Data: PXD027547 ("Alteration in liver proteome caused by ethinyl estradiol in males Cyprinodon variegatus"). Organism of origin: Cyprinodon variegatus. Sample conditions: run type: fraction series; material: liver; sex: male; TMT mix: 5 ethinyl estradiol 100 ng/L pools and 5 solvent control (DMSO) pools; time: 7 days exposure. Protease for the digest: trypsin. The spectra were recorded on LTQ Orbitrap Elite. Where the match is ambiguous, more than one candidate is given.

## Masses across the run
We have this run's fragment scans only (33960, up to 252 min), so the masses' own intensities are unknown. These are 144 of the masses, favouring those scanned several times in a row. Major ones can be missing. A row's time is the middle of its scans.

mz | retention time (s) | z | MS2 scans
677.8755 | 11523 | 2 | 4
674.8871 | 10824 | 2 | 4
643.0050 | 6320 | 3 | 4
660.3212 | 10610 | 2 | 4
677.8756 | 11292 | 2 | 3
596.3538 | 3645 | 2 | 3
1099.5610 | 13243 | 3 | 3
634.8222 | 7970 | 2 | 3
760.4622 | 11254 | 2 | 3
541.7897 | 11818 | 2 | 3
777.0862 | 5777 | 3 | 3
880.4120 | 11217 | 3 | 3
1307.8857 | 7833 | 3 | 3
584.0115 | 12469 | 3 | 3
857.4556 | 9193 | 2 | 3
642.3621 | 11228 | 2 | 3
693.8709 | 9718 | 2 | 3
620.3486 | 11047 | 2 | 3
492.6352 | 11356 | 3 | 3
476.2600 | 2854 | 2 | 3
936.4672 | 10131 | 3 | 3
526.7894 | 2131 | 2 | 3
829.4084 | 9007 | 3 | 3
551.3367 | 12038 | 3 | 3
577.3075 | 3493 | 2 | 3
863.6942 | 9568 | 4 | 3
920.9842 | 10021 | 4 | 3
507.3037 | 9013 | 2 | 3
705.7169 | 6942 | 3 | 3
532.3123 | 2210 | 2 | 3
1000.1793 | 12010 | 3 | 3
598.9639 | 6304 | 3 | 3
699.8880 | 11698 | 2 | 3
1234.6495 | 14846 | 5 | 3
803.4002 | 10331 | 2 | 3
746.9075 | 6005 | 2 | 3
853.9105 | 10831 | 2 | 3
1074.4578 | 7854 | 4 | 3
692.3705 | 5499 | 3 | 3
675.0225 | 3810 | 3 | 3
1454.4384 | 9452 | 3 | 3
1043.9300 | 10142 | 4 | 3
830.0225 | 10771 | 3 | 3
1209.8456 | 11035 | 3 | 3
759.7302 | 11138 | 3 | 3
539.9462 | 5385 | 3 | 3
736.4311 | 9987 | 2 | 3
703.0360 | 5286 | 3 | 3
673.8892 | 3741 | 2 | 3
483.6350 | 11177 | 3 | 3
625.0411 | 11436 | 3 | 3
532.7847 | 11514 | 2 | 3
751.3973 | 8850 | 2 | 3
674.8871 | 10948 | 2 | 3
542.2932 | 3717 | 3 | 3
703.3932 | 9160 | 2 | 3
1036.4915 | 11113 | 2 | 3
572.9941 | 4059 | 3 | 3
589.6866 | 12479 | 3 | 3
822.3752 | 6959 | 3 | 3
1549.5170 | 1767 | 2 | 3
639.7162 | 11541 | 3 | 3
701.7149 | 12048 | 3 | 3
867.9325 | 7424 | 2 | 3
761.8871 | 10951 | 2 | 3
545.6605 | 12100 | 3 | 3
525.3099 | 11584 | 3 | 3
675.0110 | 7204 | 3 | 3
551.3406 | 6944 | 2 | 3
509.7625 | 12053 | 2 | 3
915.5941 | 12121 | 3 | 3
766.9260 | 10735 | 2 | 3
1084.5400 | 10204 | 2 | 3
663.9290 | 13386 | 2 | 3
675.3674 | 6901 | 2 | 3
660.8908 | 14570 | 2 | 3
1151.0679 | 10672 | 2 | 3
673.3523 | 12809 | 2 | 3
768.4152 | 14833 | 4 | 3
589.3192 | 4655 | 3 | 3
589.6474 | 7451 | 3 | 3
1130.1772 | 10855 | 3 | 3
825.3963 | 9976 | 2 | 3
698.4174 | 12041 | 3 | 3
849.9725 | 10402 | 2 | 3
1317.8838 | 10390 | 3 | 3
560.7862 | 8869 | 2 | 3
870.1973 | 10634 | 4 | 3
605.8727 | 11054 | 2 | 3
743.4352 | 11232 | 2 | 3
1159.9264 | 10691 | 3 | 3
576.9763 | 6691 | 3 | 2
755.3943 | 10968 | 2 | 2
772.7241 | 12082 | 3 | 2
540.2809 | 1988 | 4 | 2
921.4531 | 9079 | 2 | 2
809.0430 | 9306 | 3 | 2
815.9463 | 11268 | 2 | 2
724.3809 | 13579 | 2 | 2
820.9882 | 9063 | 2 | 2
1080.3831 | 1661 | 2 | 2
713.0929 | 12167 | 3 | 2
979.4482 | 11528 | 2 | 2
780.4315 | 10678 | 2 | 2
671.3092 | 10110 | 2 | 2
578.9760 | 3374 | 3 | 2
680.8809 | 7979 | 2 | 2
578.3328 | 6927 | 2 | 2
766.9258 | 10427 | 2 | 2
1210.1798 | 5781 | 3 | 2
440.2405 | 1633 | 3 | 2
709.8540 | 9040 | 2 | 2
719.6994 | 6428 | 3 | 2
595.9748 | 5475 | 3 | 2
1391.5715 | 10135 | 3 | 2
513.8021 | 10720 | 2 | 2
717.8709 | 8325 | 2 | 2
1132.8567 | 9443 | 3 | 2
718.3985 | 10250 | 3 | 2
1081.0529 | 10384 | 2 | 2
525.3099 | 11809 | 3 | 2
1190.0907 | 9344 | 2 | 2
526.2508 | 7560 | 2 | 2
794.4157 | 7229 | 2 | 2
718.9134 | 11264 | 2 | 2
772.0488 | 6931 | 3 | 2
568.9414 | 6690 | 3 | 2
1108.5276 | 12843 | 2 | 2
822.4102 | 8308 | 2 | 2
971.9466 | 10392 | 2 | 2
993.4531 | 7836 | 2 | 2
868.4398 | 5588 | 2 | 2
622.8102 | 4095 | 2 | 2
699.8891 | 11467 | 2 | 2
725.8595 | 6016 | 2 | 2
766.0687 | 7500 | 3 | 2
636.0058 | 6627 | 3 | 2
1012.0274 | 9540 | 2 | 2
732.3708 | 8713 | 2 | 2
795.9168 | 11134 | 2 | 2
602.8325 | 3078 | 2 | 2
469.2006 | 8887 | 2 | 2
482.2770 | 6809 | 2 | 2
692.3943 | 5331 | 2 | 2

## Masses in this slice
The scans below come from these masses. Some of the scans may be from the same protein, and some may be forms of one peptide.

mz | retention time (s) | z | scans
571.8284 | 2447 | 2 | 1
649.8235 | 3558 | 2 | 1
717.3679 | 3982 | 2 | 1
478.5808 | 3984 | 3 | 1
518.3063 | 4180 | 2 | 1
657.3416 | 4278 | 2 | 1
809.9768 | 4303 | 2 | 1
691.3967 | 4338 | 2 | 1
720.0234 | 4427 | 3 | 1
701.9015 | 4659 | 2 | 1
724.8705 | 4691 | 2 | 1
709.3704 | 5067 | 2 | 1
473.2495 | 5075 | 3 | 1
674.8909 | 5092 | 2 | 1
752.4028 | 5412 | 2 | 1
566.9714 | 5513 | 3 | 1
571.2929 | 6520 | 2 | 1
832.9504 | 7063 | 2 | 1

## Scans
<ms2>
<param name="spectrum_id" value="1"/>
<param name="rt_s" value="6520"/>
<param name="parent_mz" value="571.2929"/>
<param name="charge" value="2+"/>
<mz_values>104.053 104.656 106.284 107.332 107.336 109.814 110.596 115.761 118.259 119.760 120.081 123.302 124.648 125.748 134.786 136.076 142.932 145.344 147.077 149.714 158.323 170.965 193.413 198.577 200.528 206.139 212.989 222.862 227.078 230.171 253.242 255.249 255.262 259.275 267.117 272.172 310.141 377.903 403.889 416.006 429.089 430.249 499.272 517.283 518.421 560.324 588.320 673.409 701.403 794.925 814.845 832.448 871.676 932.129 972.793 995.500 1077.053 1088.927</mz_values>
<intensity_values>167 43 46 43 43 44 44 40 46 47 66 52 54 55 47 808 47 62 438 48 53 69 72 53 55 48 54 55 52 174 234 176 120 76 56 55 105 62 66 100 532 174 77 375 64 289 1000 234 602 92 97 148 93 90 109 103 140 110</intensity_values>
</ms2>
Assigned peaks: 147.08 -> y1 +Q | 310.14 -> y2 +Y | 430.25 -> b2 +(tmt)-AE | 517.28 -> b3 +S | 588.32 -> b4 +A | 701.40 -> b5 +L | 832.45 -> b6 +M | 995.50 -> b7 +Y | 499.27 -> b3-18 | 560.32 -> a4 | 673.41 -> a5 | 104.05 -> Imm-M | 136.08 -> Imm-Y | 230.17 -> tag ion
Candidate: (tmt)-AESALMYQ (98%)
Source protein: Glutathione S-transferase rho (A0A3Q2E7J5)

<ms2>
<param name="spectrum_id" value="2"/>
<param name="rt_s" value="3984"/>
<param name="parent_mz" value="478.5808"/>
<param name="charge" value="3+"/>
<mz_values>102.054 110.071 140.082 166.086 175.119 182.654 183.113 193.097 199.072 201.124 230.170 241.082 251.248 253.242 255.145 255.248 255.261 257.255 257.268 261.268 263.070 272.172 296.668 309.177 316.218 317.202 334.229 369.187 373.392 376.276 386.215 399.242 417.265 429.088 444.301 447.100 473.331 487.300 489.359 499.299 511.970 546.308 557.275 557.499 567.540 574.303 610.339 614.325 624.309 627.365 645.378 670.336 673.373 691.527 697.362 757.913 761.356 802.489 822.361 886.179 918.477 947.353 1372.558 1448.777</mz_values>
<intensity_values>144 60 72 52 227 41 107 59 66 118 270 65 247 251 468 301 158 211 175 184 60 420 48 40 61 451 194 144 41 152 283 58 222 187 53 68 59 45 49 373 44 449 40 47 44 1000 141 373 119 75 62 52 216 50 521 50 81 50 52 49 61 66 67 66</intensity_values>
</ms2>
Assigned peaks: 175.12 -> y1 +R | 272.17 -> y2 +P | 386.22 -> y3 +N | 499.30 -> y4 +I | 614.33 -> y5 +D | 761.36 -> y6 +M(ox) | 317.20 -> b1 +(tmt)-S | 574.30 -> b3 +QE | 673.37 -> b4 +V | 255.15 -> y2-17 | 369.19 -> y3-17 | 697.36 -> y6-64 | 557.28 -> b3-17 | 417.27 -> a2 | 546.31 -> a3 | 645.38 -> a4 | 263.07 -> internal-M(ox)D | 102.05 -> Imm-E | 230.17 -> tag ion
Candidate: (tmt)-SQEVM(ox)DINPR (99%)
Source protein: a variant or close relative of Glutathione S-transferase rho (A0A3Q2E7J5)

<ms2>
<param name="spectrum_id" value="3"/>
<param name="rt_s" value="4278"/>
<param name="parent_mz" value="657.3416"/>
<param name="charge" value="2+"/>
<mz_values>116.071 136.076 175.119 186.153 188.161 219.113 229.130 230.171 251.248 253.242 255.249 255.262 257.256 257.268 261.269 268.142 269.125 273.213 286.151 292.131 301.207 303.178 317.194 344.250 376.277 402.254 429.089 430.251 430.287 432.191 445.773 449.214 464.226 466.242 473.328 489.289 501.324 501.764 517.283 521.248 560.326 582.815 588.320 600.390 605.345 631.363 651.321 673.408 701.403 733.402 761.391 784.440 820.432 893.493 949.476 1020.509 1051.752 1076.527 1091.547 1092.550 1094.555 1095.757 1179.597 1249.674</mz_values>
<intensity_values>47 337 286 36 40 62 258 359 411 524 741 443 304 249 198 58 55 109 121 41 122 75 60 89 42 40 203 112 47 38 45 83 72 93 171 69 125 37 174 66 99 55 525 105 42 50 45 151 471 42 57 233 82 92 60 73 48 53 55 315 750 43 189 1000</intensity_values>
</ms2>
Against scan 1, the neutral mass is about 172.10 Da heavier. The peaks in common include scan 1's b2, b3, b4 and b5.
Assigned peaks: 175.12 -> y1 +R | 303.18 -> y2 +Q | 466.24 -> y3 +Y | 301.21 -> b1 +(tmt)-A | 430.25 -> b2 +E | 517.28 -> b3 +S | 588.32 -> b4 +A | 701.40 -> b5 +L | 286.15 -> y2-17 | 449.21 -> y3-17 | 733.40 -> y6-64 | 820.43 -> y7-64 | 949.48 -> y8-64 | 784.44 -> b6-64 | 273.21 -> a1 | 402.25 -> a2 | 489.29 -> a3 | 560.33 -> a4 | 673.41 -> a5 | 136.08 -> Imm-Y | 230.17 -> tag ion
Candidate: (tmt)-AESALM(ox)YQR (99%)
Source protein: Glutathione S-transferase rho (A0A3Q2E7J5)

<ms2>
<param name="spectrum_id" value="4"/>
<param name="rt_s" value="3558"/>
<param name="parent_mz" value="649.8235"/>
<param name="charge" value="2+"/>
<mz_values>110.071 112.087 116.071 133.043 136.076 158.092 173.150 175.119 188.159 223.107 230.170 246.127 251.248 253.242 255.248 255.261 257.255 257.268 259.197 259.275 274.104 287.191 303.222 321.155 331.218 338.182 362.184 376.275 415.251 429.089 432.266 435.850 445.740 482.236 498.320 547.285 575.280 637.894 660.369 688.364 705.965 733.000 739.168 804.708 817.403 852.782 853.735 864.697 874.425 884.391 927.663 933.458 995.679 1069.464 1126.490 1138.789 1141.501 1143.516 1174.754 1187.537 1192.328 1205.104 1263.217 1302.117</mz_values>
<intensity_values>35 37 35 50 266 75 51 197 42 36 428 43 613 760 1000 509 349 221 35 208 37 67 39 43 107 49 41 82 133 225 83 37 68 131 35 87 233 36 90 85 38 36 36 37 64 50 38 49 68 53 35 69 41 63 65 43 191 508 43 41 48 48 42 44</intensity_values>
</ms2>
Assigned peaks: 175.12 -> y1 +R | 338.18 -> y2 +Y | 482.24 -> y4 +GS | 884.39 -> y7 +C(cam)IE | 287.19 -> b1 +(tmt)-G | 415.25 -> b2 +Q | 575.28 -> b3 +C(cam) | 688.36 -> b4 +I | 817.40 -> b5 +E | 874.43 -> b6 +G | 158.09 -> y1-17 | 321.16 -> y2-17 | 259.20 -> a1 | 547.29 -> a3 | 660.37 -> a4 | 112.09 -> Imm-R-17 | 133.04 -> Imm-C(cam) | 136.08 -> Imm-Y | 230.17 -> tag ion
Candidate: (tmt)-GQC(cam)IEGSYR (99%)
Source protein: Attractin (A0A3Q2E1Z2)

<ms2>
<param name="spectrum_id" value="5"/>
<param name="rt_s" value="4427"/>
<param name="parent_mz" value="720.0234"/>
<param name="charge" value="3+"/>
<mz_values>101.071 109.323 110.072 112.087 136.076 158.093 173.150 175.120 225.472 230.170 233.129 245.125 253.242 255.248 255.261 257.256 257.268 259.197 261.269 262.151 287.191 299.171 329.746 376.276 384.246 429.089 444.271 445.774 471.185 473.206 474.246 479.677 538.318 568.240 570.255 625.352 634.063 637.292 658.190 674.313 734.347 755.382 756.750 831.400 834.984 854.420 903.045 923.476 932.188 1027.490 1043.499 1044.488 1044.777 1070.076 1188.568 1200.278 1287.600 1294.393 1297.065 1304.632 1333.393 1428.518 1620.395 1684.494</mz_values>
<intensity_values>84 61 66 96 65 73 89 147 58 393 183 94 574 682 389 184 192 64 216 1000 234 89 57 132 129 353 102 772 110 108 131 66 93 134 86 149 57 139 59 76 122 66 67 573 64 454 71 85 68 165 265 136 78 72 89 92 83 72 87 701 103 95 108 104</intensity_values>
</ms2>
Assigned peaks: 175.12 -> y1 +R | 262.15 -> y2 +S | 637.29 -> y5 +PYD | 734.35 -> y6 +P | 831.40 -> y7 +P | 1304.63 -> y11 | 287.19 -> b1 +(tmt)-G | 384.25 -> b2 +P | 538.32 -> b4 +PG | 625.35 -> b5 +S | 854.42 -> b7 +ND | 158.09 -> y1-17 | 245.13 -> y2-17 | 1027.49 -> y9-17 | 1287.60 -> y11-17 | 259.20 -> a1 | 471.19 -> internal-PGSND | 473.21 -> internal-PPYD | 474.25 -> internal-PYGR | 568.24 -> internal-PPGSND | 570.26 -> internal-PPPYD | 112.09 -> Imm-R-17 | 136.08 -> Imm-Y | 230.17 -> tag ion
Candidate: (tmt)-GPPGSNDPYGRPPPYDSR (99%)
Source protein: Cleavage and polyadenylation specificity factor subunit 6 (A0A3Q2GKA5)

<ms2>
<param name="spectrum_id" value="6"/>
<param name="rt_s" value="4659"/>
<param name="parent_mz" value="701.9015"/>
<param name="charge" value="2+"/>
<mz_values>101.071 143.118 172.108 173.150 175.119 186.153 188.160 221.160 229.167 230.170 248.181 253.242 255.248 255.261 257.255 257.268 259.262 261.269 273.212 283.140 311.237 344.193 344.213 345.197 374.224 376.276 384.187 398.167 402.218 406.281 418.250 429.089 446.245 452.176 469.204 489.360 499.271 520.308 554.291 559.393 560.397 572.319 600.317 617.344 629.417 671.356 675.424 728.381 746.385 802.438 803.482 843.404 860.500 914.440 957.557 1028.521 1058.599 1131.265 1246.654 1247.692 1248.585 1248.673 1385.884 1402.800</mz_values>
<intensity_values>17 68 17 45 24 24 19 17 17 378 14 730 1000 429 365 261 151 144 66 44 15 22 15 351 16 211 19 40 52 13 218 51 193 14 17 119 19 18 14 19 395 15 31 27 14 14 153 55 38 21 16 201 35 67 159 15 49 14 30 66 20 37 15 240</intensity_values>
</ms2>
Assigned peaks: 376.28 -> y1 +K(tmt) | 489.36 -> y2 +L | 560.40 -> y3 +A | 675.42 -> y4 +N(deam) | 803.48 -> y5 +Q | 860.50 -> y6 +G | 957.56 -> y7 +P | 1058.60 -> y8 +T | 345.20 -> b1 +(tmt)-D | 446.25 -> b2 +T | 600.32 -> b4 +PG | 728.38 -> b5 +Q | 843.40 -> b6 +N(deam) | 914.44 -> b7 +A | 418.25 -> a2 | 1402.80 -> precursor | 283.14 -> internal-PGQ | 384.19 -> internal-TPGQ | 398.17 -> internal-PGQN(deam) | 469.20 -> internal-PGQN(deam)A | 101.07 -> Imm-Q | 230.17 -> tag ion
Candidate: (tmt)-DTPGQN(deam)ALK(tmt) (99%)
Source protein: Glutathione S-transferase rho (A0A3Q2E7J5)

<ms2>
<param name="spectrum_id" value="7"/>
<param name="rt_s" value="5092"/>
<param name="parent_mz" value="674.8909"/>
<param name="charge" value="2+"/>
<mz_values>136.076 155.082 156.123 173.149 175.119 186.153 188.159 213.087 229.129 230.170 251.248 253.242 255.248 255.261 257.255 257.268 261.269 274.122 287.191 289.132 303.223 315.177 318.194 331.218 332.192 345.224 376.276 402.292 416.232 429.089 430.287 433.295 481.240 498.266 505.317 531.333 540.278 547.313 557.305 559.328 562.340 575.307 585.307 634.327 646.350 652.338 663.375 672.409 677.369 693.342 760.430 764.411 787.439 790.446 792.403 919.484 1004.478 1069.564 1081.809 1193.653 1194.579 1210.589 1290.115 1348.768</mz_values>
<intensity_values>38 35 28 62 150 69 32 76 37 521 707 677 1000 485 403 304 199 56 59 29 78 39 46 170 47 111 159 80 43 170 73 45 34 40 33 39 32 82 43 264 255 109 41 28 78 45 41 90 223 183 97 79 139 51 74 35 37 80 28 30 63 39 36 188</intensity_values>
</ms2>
Assigned peaks: 376.28 -> y1 +K(tmt) | 505.32 -> y2 +E | 562.34 -> y3 +G | 677.37 -> y4 +D | 790.45 -> y5 +L | 919.48 -> y6 +E | 331.22 -> b1 +(tmt)-T | 430.29 -> b2 +V | 559.33 -> b3 +E | 672.41 -> b4 +L | 787.44 -> b5 +D | 303.22 -> a1 | 402.29 -> a2 | 531.33 -> a3 | 1348.77 -> precursor | 230.17 -> tag ion
Candidate: (tmt)-TVELDGEK(tmt) (99%)
Source protein: a variant or close relative of RAB1A, member RAS oncogene family a (A0A3Q2EJ42)

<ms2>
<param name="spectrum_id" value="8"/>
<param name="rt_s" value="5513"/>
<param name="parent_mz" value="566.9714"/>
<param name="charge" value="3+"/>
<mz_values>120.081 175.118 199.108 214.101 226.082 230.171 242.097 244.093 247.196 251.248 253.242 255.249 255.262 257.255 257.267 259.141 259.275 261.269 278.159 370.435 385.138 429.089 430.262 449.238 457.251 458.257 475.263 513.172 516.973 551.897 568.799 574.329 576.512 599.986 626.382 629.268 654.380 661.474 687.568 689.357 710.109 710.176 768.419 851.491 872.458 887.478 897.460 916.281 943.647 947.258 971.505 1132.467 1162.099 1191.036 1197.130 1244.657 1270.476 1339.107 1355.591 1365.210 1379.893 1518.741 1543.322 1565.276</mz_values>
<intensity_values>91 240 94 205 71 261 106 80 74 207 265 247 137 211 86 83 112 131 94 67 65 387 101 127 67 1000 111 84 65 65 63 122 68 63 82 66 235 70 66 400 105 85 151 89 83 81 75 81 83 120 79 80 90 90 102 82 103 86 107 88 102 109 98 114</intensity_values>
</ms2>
Assigned peaks: 175.12 -> y1 +R | 475.26 -> y5 | 574.33 -> y6 +V | 689.36 -> y7 +D | 458.26 -> b4 | 654.38 -> b6 +PV | 768.42 -> b7 +N | 897.46 -> b8 +E | 259.14 -> y2-17 | 457.25 -> y5-18 | 430.26 -> a4 | 626.38 -> a6 | 230.17 -> tag ion
Candidate: (tmt)-GGGGPVNEIDVAGATR (99%)
Source protein: Peroxisomal membrane protein 2 (A0A3Q2DR76)

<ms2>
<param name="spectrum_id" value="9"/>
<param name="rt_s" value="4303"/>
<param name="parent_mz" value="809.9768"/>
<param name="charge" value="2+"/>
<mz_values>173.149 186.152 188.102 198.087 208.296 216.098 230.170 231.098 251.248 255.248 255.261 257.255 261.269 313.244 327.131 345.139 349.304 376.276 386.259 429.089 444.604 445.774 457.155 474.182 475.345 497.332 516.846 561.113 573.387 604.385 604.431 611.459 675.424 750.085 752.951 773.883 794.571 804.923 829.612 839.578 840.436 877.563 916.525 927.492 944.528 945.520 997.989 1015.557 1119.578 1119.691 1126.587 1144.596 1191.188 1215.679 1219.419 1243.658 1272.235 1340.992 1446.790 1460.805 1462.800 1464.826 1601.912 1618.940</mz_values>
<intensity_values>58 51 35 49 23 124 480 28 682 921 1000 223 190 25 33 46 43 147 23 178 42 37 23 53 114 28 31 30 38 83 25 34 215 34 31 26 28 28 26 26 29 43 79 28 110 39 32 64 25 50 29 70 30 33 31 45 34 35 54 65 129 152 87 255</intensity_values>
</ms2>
Assigned peaks: 376.28 -> y1 +K(tmt) | 475.35 -> y2 +V | 604.39 -> y3 +E | 675.42 -> y4 +A | 516.85 -> y5^2 +K(tmt) | 573.39 -> y6^2 +L | 752.95 -> y9^2 +TEE | 216.10 -> b2 +NT | 345.14 -> b3 +E | 474.18 -> b4 +E | 944.53 -> b6 +LK(tmt) | 1015.56 -> b7 +A | 1144.60 -> b8 +E | 1243.66 -> b9 +V | 198.09 -> b2-18 | 327.13 -> b3-18 | 457.16 -> b4-17 | 927.49 -> b6-17 | 1126.59 -> b8-18 | 188.10 -> a2 | 916.53 -> a6 | 1215.68 -> a9 | 1618.94 -> precursor | 230.17 -> tag ion
Candidate: NTEELK(tmt)AEVK(tmt) (99%)
Source protein: Glutathione S-transferase rho (A0A3Q2E7J5)

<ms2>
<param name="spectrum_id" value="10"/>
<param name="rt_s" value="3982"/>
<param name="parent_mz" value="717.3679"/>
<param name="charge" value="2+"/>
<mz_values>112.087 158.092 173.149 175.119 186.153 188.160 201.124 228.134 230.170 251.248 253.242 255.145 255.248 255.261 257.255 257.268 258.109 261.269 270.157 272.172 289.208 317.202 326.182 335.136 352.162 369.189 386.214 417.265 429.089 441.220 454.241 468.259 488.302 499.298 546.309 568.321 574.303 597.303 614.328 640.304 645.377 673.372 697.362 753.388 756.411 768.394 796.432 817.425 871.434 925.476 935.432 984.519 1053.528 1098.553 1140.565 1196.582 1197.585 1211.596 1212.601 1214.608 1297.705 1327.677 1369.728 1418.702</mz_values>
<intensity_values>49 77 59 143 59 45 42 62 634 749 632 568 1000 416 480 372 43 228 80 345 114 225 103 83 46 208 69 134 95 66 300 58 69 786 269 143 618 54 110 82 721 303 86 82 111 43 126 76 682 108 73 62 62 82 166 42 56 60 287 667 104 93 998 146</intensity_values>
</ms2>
Same neutral mass as scan 2, at another charge and at about the same time. Shared peaks include scan 2's b1, b3, b4, y1, y2, y3, y4 and y5.
Assigned peaks: 175.12 -> y1 +R | 272.17 -> y2 +P | 386.21 -> y3 +N | 499.30 -> y4 +I | 614.33 -> y5 +D | 317.20 -> b1 +(tmt)-S | 574.30 -> b3 +QE | 673.37 -> b4 +V | 935.43 -> b6 +M(ox)D | 158.09 -> y1-17 | 255.15 -> y2-17 | 369.19 -> y3-17 | 597.30 -> y5-17 | 697.36 -> y6-64 | 796.43 -> y7-64 | 925.48 -> y8-64 | 1053.53 -> y9-64 | 756.41 -> b5-64 | 871.43 -> b6-64 | 984.52 -> b7-64 | 289.21 -> a1 | 417.27 -> a2 | 546.31 -> a3 | 645.38 -> a4 | 112.09 -> Imm-R-17 | 230.17 -> tag ion
Candidate: (tmt)-SQEVM(ox)DINPR (99%)
Source protein: a variant or close relative of Glutathione S-transferase rho (A0A3Q2E7J5)

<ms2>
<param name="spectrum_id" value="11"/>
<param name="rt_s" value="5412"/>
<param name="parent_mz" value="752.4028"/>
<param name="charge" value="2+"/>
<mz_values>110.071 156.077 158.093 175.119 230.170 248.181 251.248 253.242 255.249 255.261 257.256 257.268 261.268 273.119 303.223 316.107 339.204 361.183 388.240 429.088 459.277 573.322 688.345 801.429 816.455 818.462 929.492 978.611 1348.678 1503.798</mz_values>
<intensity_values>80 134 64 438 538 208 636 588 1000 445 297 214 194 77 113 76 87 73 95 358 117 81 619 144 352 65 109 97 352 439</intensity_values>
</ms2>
Assigned peaks: 175.12 -> y1 +R | 361.18 -> y3 +AD | 816.46 -> y7 | 388.24 -> b2 +(tmt)-TG | 459.28 -> b3 +A | 573.32 -> b4 +N | 688.35 -> b5 +D | 801.43 -> b6 +L | 929.49 -> b7 +Q | 158.09 -> y1-17 | 273.12 -> y2-17 | 303.22 -> a1 | 1503.80 -> precursor | 230.17 -> tag ion
Candidate: (tmt)-TGANDLQTLADR (99%)
Source protein: 3'(2'),5'-bisphosphate nucleotidase 1 (A0A3Q2CAS0)

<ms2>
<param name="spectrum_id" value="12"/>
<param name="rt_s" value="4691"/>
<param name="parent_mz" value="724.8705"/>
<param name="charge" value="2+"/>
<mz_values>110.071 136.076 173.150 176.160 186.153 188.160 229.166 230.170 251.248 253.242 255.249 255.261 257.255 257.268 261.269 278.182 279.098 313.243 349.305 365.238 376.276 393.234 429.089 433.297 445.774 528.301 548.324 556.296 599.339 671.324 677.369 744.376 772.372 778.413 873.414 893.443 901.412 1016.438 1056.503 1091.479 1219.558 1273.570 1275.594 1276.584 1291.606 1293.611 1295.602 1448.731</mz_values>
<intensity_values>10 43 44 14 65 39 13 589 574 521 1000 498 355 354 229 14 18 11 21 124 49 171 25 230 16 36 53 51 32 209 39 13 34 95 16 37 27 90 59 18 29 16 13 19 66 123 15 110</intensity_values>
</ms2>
Assigned peaks: 548.32 -> y4 | 677.37 -> y5 +E | 1056.50 -> y8 +SEY | 393.23 -> b1 +(tmt)-Y | 772.37 -> b4 +SEY | 901.41 -> b5 +E | 365.24 -> a1 | 744.38 -> a4 | 873.41 -> a5 | 1448.73 -> precursor | 136.08 -> Imm-Y | 230.17 -> tag ion
Candidate: (tmt)-YSEYELIM(ox)R (30%)
Source protein: Small ribosomal subunit protein mS26 (A0A3Q2DBI5), if the peptide is right

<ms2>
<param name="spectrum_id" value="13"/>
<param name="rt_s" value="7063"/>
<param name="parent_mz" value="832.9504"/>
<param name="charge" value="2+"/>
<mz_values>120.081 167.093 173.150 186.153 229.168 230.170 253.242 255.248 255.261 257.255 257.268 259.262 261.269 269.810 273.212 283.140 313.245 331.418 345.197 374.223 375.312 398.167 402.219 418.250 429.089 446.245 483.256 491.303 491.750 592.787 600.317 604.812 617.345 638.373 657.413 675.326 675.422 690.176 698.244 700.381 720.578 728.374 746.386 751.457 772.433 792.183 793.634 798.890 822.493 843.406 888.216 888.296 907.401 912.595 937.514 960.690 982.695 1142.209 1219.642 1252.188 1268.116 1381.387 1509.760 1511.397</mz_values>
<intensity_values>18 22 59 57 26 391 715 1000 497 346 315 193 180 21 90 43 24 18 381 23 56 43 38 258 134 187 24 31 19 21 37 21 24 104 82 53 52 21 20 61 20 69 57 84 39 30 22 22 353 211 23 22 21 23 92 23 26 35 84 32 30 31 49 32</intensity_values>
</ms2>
Relative to scan 6, the neutral mass is about 262.10 Da heavier. Shared peaks include that scan's b1, b2, b4, b5 and b6. Shifted by that mass: scan 6's y1 to 638.37 (y3 here), y2 to 751.46 (y4 here), y3 to 822.49 (y5 here), y4 to 937.51 (y6 here), y7 to 1219.64 (y9 here).
Assigned peaks: 638.37 -> y3 +K(tmt)DF | 751.46 -> y4 +L | 822.49 -> y5 +A | 937.51 -> y6 +N(deam) | 1219.64 -> y9 +PGQ | 345.20 -> b1 +(tmt)-D | 446.25 -> b2 +T | 600.32 -> b4 +PG | 728.37 -> b5 +Q | 843.41 -> b6 +N(deam) | 418.25 -> a2 | 700.38 -> a5 | 283.14 -> internal-PGQ | 398.17 -> internal-PGQN(deam) | 657.41 -> internal-N(deam)ALK(tmt) | 120.08 -> Imm-F | 230.17 -> tag ion
Candidate: (tmt)-DTPGQN(deam)ALK(tmt)DF (99%)
Source protein: Glutathione S-transferase rho (A0A3Q2E7J5)

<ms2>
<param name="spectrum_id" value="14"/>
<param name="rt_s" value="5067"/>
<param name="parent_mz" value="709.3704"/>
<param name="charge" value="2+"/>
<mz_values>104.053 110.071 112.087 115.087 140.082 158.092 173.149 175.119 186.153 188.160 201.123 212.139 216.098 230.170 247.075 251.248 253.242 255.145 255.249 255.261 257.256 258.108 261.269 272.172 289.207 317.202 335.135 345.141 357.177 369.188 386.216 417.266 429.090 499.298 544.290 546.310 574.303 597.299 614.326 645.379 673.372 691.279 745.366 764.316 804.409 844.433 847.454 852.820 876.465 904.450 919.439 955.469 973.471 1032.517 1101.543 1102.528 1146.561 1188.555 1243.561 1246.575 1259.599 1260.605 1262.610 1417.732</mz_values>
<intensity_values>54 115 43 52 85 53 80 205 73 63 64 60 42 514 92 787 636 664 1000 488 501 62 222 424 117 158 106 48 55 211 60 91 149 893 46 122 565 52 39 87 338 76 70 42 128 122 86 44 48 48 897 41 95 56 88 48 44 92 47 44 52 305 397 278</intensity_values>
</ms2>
Relative to scan 2, this peptide measures about 15.99 Da lighter. The peaks in common include that scan's b1, b3, b4, y1, y2, y3, y4 and y5. Moved by the same mass: scan 2's y6 to 745.37.
Assigned peaks: 175.12 -> y1 +R | 272.17 -> y2 +P | 386.22 -> y3 +N | 499.30 -> y4 +I | 614.33 -> y5 +D | 745.37 -> y6 +M | 844.43 -> y7 +V | 973.47 -> y8 +E | 1101.54 -> y9 +Q | 317.20 -> b1 +(tmt)-S | 574.30 -> b3 +QE | 673.37 -> b4 +V | 804.41 -> b5 +M | 919.44 -> b6 +D | 1032.52 -> b7 +I | 1146.56 -> b8 +N | 158.09 -> y1-17 | 255.15 -> y2-17 | 369.19 -> y3-17 | 597.30 -> y5-17 | 955.47 -> y8-18 | 289.21 -> a1 | 417.27 -> a2 | 546.31 -> a3 | 645.38 -> a4 | 1417.73 -> precursor | 247.08 -> internal-MD | 258.11 -> internal-QE | 357.18 -> internal-QEV | 104.05 -> Imm-M | 112.09 -> Imm-R-17 | 230.17 -> tag ion
Candidate: (tmt)-SQEVMDINPR (99%)
Source protein: a variant or close relative of Glutathione S-transferase rho (A0A3Q2E7J5)

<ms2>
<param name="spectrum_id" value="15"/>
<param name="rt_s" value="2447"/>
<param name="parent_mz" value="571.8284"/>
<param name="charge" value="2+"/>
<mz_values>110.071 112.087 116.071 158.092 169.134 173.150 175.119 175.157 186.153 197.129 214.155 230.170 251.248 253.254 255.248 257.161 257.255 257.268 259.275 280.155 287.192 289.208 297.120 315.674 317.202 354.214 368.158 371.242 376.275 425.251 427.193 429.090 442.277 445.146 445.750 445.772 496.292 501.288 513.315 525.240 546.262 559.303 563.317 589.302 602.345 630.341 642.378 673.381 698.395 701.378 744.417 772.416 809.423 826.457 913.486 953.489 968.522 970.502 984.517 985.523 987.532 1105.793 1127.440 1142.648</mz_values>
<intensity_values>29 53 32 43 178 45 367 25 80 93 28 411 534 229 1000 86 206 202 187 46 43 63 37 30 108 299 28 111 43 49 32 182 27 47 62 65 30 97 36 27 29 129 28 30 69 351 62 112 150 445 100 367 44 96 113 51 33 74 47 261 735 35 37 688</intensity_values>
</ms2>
Assigned peaks: 175.12 -> y1 +R | 371.24 -> y3 +PV | 442.28 -> y4 +A | 513.32 -> y5 +A | 257.16 -> y5^2 | 698.40 -> y8 +GGA | 826.46 -> y9 +Q | 317.20 -> b1 +(tmt)-S | 559.30 -> b4 +QGG | 630.34 -> b5 +A | 701.38 -> b6 +A | 772.42 -> b7 +A | 158.09 -> y1-17 | 354.21 -> y3-17 | 425.25 -> y4-17 | 496.29 -> y5-17 | 809.42 -> y9-17 | 289.21 -> a1 | 602.35 -> a5 | 673.38 -> a6 | 744.42 -> a7 | 563.32 -> precursor-17^2 | 1142.65 -> precursor | 112.09 -> Imm-R-17 | 230.17 -> tag ion
Candidate: (tmt)-SQGGAAAPVR (99%)
Source protein: Adenylyl cyclase-associated protein (A0A3Q2D8C3)

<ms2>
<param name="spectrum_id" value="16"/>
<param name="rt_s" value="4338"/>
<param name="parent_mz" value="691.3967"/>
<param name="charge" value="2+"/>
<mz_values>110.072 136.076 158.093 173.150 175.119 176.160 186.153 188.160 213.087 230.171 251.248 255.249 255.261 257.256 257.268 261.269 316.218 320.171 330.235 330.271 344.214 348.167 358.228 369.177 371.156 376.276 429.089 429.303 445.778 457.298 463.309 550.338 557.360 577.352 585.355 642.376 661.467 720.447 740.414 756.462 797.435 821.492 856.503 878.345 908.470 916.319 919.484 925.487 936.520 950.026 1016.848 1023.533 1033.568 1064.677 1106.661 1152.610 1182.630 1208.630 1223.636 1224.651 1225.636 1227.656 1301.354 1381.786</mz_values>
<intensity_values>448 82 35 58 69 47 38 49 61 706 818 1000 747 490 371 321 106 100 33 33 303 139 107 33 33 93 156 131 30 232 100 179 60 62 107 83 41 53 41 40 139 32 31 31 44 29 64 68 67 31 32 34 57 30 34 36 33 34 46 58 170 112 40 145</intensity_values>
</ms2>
Assigned peaks: 376.28 -> y1 +K(tmt) | 463.31 -> y2 +S | 577.35 -> y3 +N | 740.41 -> y4 +Y | 797.44 -> y5 +G | 925.49 -> y6 +Q | 344.21 -> b1 +(tmt)-N | 457.30 -> b2 +L | 585.36 -> b3 +Q | 642.38 -> b4 +G | 919.48 -> b6 +YN | 908.47 -> y6-17 | 316.22 -> a1 | 429.30 -> a2 | 557.36 -> a3 | 1381.79 -> precursor | 136.08 -> Imm-Y | 230.17 -> tag ion
Candidate: (tmt)-NLQGYNSK(tmt) (99%)
Source protein: Glutathione S-transferase rho (A0A3Q2E7J5)

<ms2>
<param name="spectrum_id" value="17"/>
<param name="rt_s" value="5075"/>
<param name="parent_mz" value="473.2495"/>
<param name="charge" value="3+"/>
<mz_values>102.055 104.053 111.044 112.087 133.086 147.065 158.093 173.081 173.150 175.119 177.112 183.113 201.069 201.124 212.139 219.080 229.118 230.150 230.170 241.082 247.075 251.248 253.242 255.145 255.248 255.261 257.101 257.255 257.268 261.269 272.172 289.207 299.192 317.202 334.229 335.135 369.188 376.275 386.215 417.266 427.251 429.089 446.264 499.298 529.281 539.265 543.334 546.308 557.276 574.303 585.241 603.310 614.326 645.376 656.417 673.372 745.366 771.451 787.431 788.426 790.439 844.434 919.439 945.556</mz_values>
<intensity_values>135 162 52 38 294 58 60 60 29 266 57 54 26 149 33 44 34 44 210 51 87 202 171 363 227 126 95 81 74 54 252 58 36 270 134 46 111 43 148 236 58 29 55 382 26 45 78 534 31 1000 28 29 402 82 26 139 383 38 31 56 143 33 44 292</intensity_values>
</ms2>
Same neutral mass as scan 14, in a different charge state and at about the same time. The peaks in common include scan 14's b6, y1, y2, y3, y4, y5, y6 and y7.
Assigned peaks: 175.12 -> y1 +R | 272.17 -> y2 +P | 386.22 -> y3 +N | 499.30 -> y4 +I | 614.33 -> y5 +D | 745.37 -> y6 +M | 844.43 -> y7 +V | 317.20 -> b1 +(tmt)-S | 574.30 -> b3 +QE | 673.37 -> b4 +V | 919.44 -> b6 +MD | 158.09 -> y1-17 | 255.15 -> y2-17 | 369.19 -> y3-17 | 427.25 -> b2-18 | 557.28 -> b3-17 | 289.21 -> a1 | 417.27 -> a2 | 546.31 -> a3 | 645.38 -> a4 | 201.12 -> internal-EV-28 | 219.08 -> internal-MD-28 | 229.12 -> internal-EV | 247.08 -> internal-MD | 102.06 -> Imm-E | 104.05 -> Imm-M | 112.09 -> Imm-R-17 | 230.17 -> tag ion
Candidate: (tmt)-SQEVMDINPR (99%)
Source protein: a variant or close relative of Glutathione S-transferase rho (A0A3Q2E7J5)

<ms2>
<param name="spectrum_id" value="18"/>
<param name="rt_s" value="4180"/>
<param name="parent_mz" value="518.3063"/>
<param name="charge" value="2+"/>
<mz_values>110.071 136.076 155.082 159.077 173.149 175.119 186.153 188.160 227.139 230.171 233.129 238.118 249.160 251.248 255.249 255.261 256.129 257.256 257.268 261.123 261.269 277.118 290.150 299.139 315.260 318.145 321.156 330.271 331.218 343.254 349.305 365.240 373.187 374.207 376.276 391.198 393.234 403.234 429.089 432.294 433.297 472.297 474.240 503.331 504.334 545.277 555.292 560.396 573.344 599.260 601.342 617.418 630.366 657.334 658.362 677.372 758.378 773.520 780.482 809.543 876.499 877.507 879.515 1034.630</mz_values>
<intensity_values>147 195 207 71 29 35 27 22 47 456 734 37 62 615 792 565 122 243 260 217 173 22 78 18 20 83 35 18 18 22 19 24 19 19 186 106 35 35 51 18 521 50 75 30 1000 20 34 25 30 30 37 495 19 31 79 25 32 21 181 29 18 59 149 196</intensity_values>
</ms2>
Assigned peaks: 376.28 -> y1 +K(tmt) | 433.30 -> y2 +G | 504.33 -> y3 +A | 617.42 -> y4 +L | 780.48 -> y5 +Y | 159.08 -> b2 +TG | 256.13 -> b3 +P | 238.12 -> b3-18 | 318.15 -> internal-GPY | 374.21 -> internal-PYL | 136.08 -> Imm-Y | 230.17 -> tag ion
Candidate: TGPYLAGK(tmt) (99%)
Source protein: Glutathione S-transferase rho (A0A3Q2E7J5)

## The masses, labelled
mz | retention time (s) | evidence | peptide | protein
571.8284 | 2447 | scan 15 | (tmt)-SQGGAAAPVR | Adenylyl cyclase-associated protein (A0A3Q2D8C3)
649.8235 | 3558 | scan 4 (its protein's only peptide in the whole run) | (tmt)-GQC(cam)IEGSYR | Attractin (A0A3Q2E1Z2) (rests on one peptide)
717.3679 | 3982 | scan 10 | (tmt)-SQEVM(ox)DINPR | a variant or close relative of Glutathione S-transferase rho (A0A3Q2E7J5)
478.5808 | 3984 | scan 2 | (tmt)-SQEVM(ox)DINPR | a variant or close relative of Glutathione S-transferase rho (A0A3Q2E7J5)
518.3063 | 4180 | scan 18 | TGPYLAGK(tmt) | Glutathione S-transferase rho (A0A3Q2E7J5)
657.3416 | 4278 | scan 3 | (tmt)-AESALM(ox)YQR | Glutathione S-transferase rho (A0A3Q2E7J5)
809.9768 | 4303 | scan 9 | NTEELK(tmt)AEVK(tmt) | Glutathione S-transferase rho (A0A3Q2E7J5)
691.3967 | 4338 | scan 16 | (tmt)-NLQGYNSK(tmt) | Glutathione S-transferase rho (A0A3Q2E7J5)
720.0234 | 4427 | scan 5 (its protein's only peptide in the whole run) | (tmt)-GPPGSNDPYGRPPPYDSR | Cleavage and polyadenylation specificity factor subunit 6 (A0A3Q2GKA5) (rests on one peptide)
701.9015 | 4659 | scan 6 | (tmt)-DTPGQN(deam)ALK(tmt) | Glutathione S-transferase rho (A0A3Q2E7J5)
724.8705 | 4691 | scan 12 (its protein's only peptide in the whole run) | (tmt)-YSEYELIM(ox)R (only a guess) | Small ribosomal subunit protein mS26 (A0A3Q2DBI5), if the peptide is right (rests on one peptide)
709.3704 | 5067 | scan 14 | (tmt)-SQEVMDINPR | a variant or close relative of Glutathione S-transferase rho (A0A3Q2E7J5)
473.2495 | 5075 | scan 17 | (tmt)-SQEVMDINPR | a variant or close relative of Glutathione S-transferase rho (A0A3Q2E7J5)
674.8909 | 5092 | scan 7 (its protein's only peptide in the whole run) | (tmt)-TVELDGEK(tmt) | a variant or close relative of RAB1A, member RAS oncogene family a (A0A3Q2EJ42) (rests on one peptide)
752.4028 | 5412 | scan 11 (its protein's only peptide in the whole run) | (tmt)-TGANDLQTLADR | 3'(2'),5'-bisphosphate nucleotidase 1 (A0A3Q2CAS0) (rests on one peptide)
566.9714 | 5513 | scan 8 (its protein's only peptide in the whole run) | (tmt)-GGGGPVNEIDVAGATR | Peroxisomal membrane protein 2 (A0A3Q2DR76) (rests on one peptide)
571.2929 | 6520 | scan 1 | (tmt)-AESALMYQ | Glutathione S-transferase rho (A0A3Q2E7J5)
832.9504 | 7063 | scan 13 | (tmt)-DTPGQN(deam)ALK(tmt)DF | Glutathione S-transferase rho (A0A3Q2E7J5)

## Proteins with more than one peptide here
- Scans 1, 2, 3, 6, 9, 10, 13, 14, 16, 17 and 18: 8 peptides of Glutathione S-transferase rho (A0A3Q2E7J5) or of its close relatives.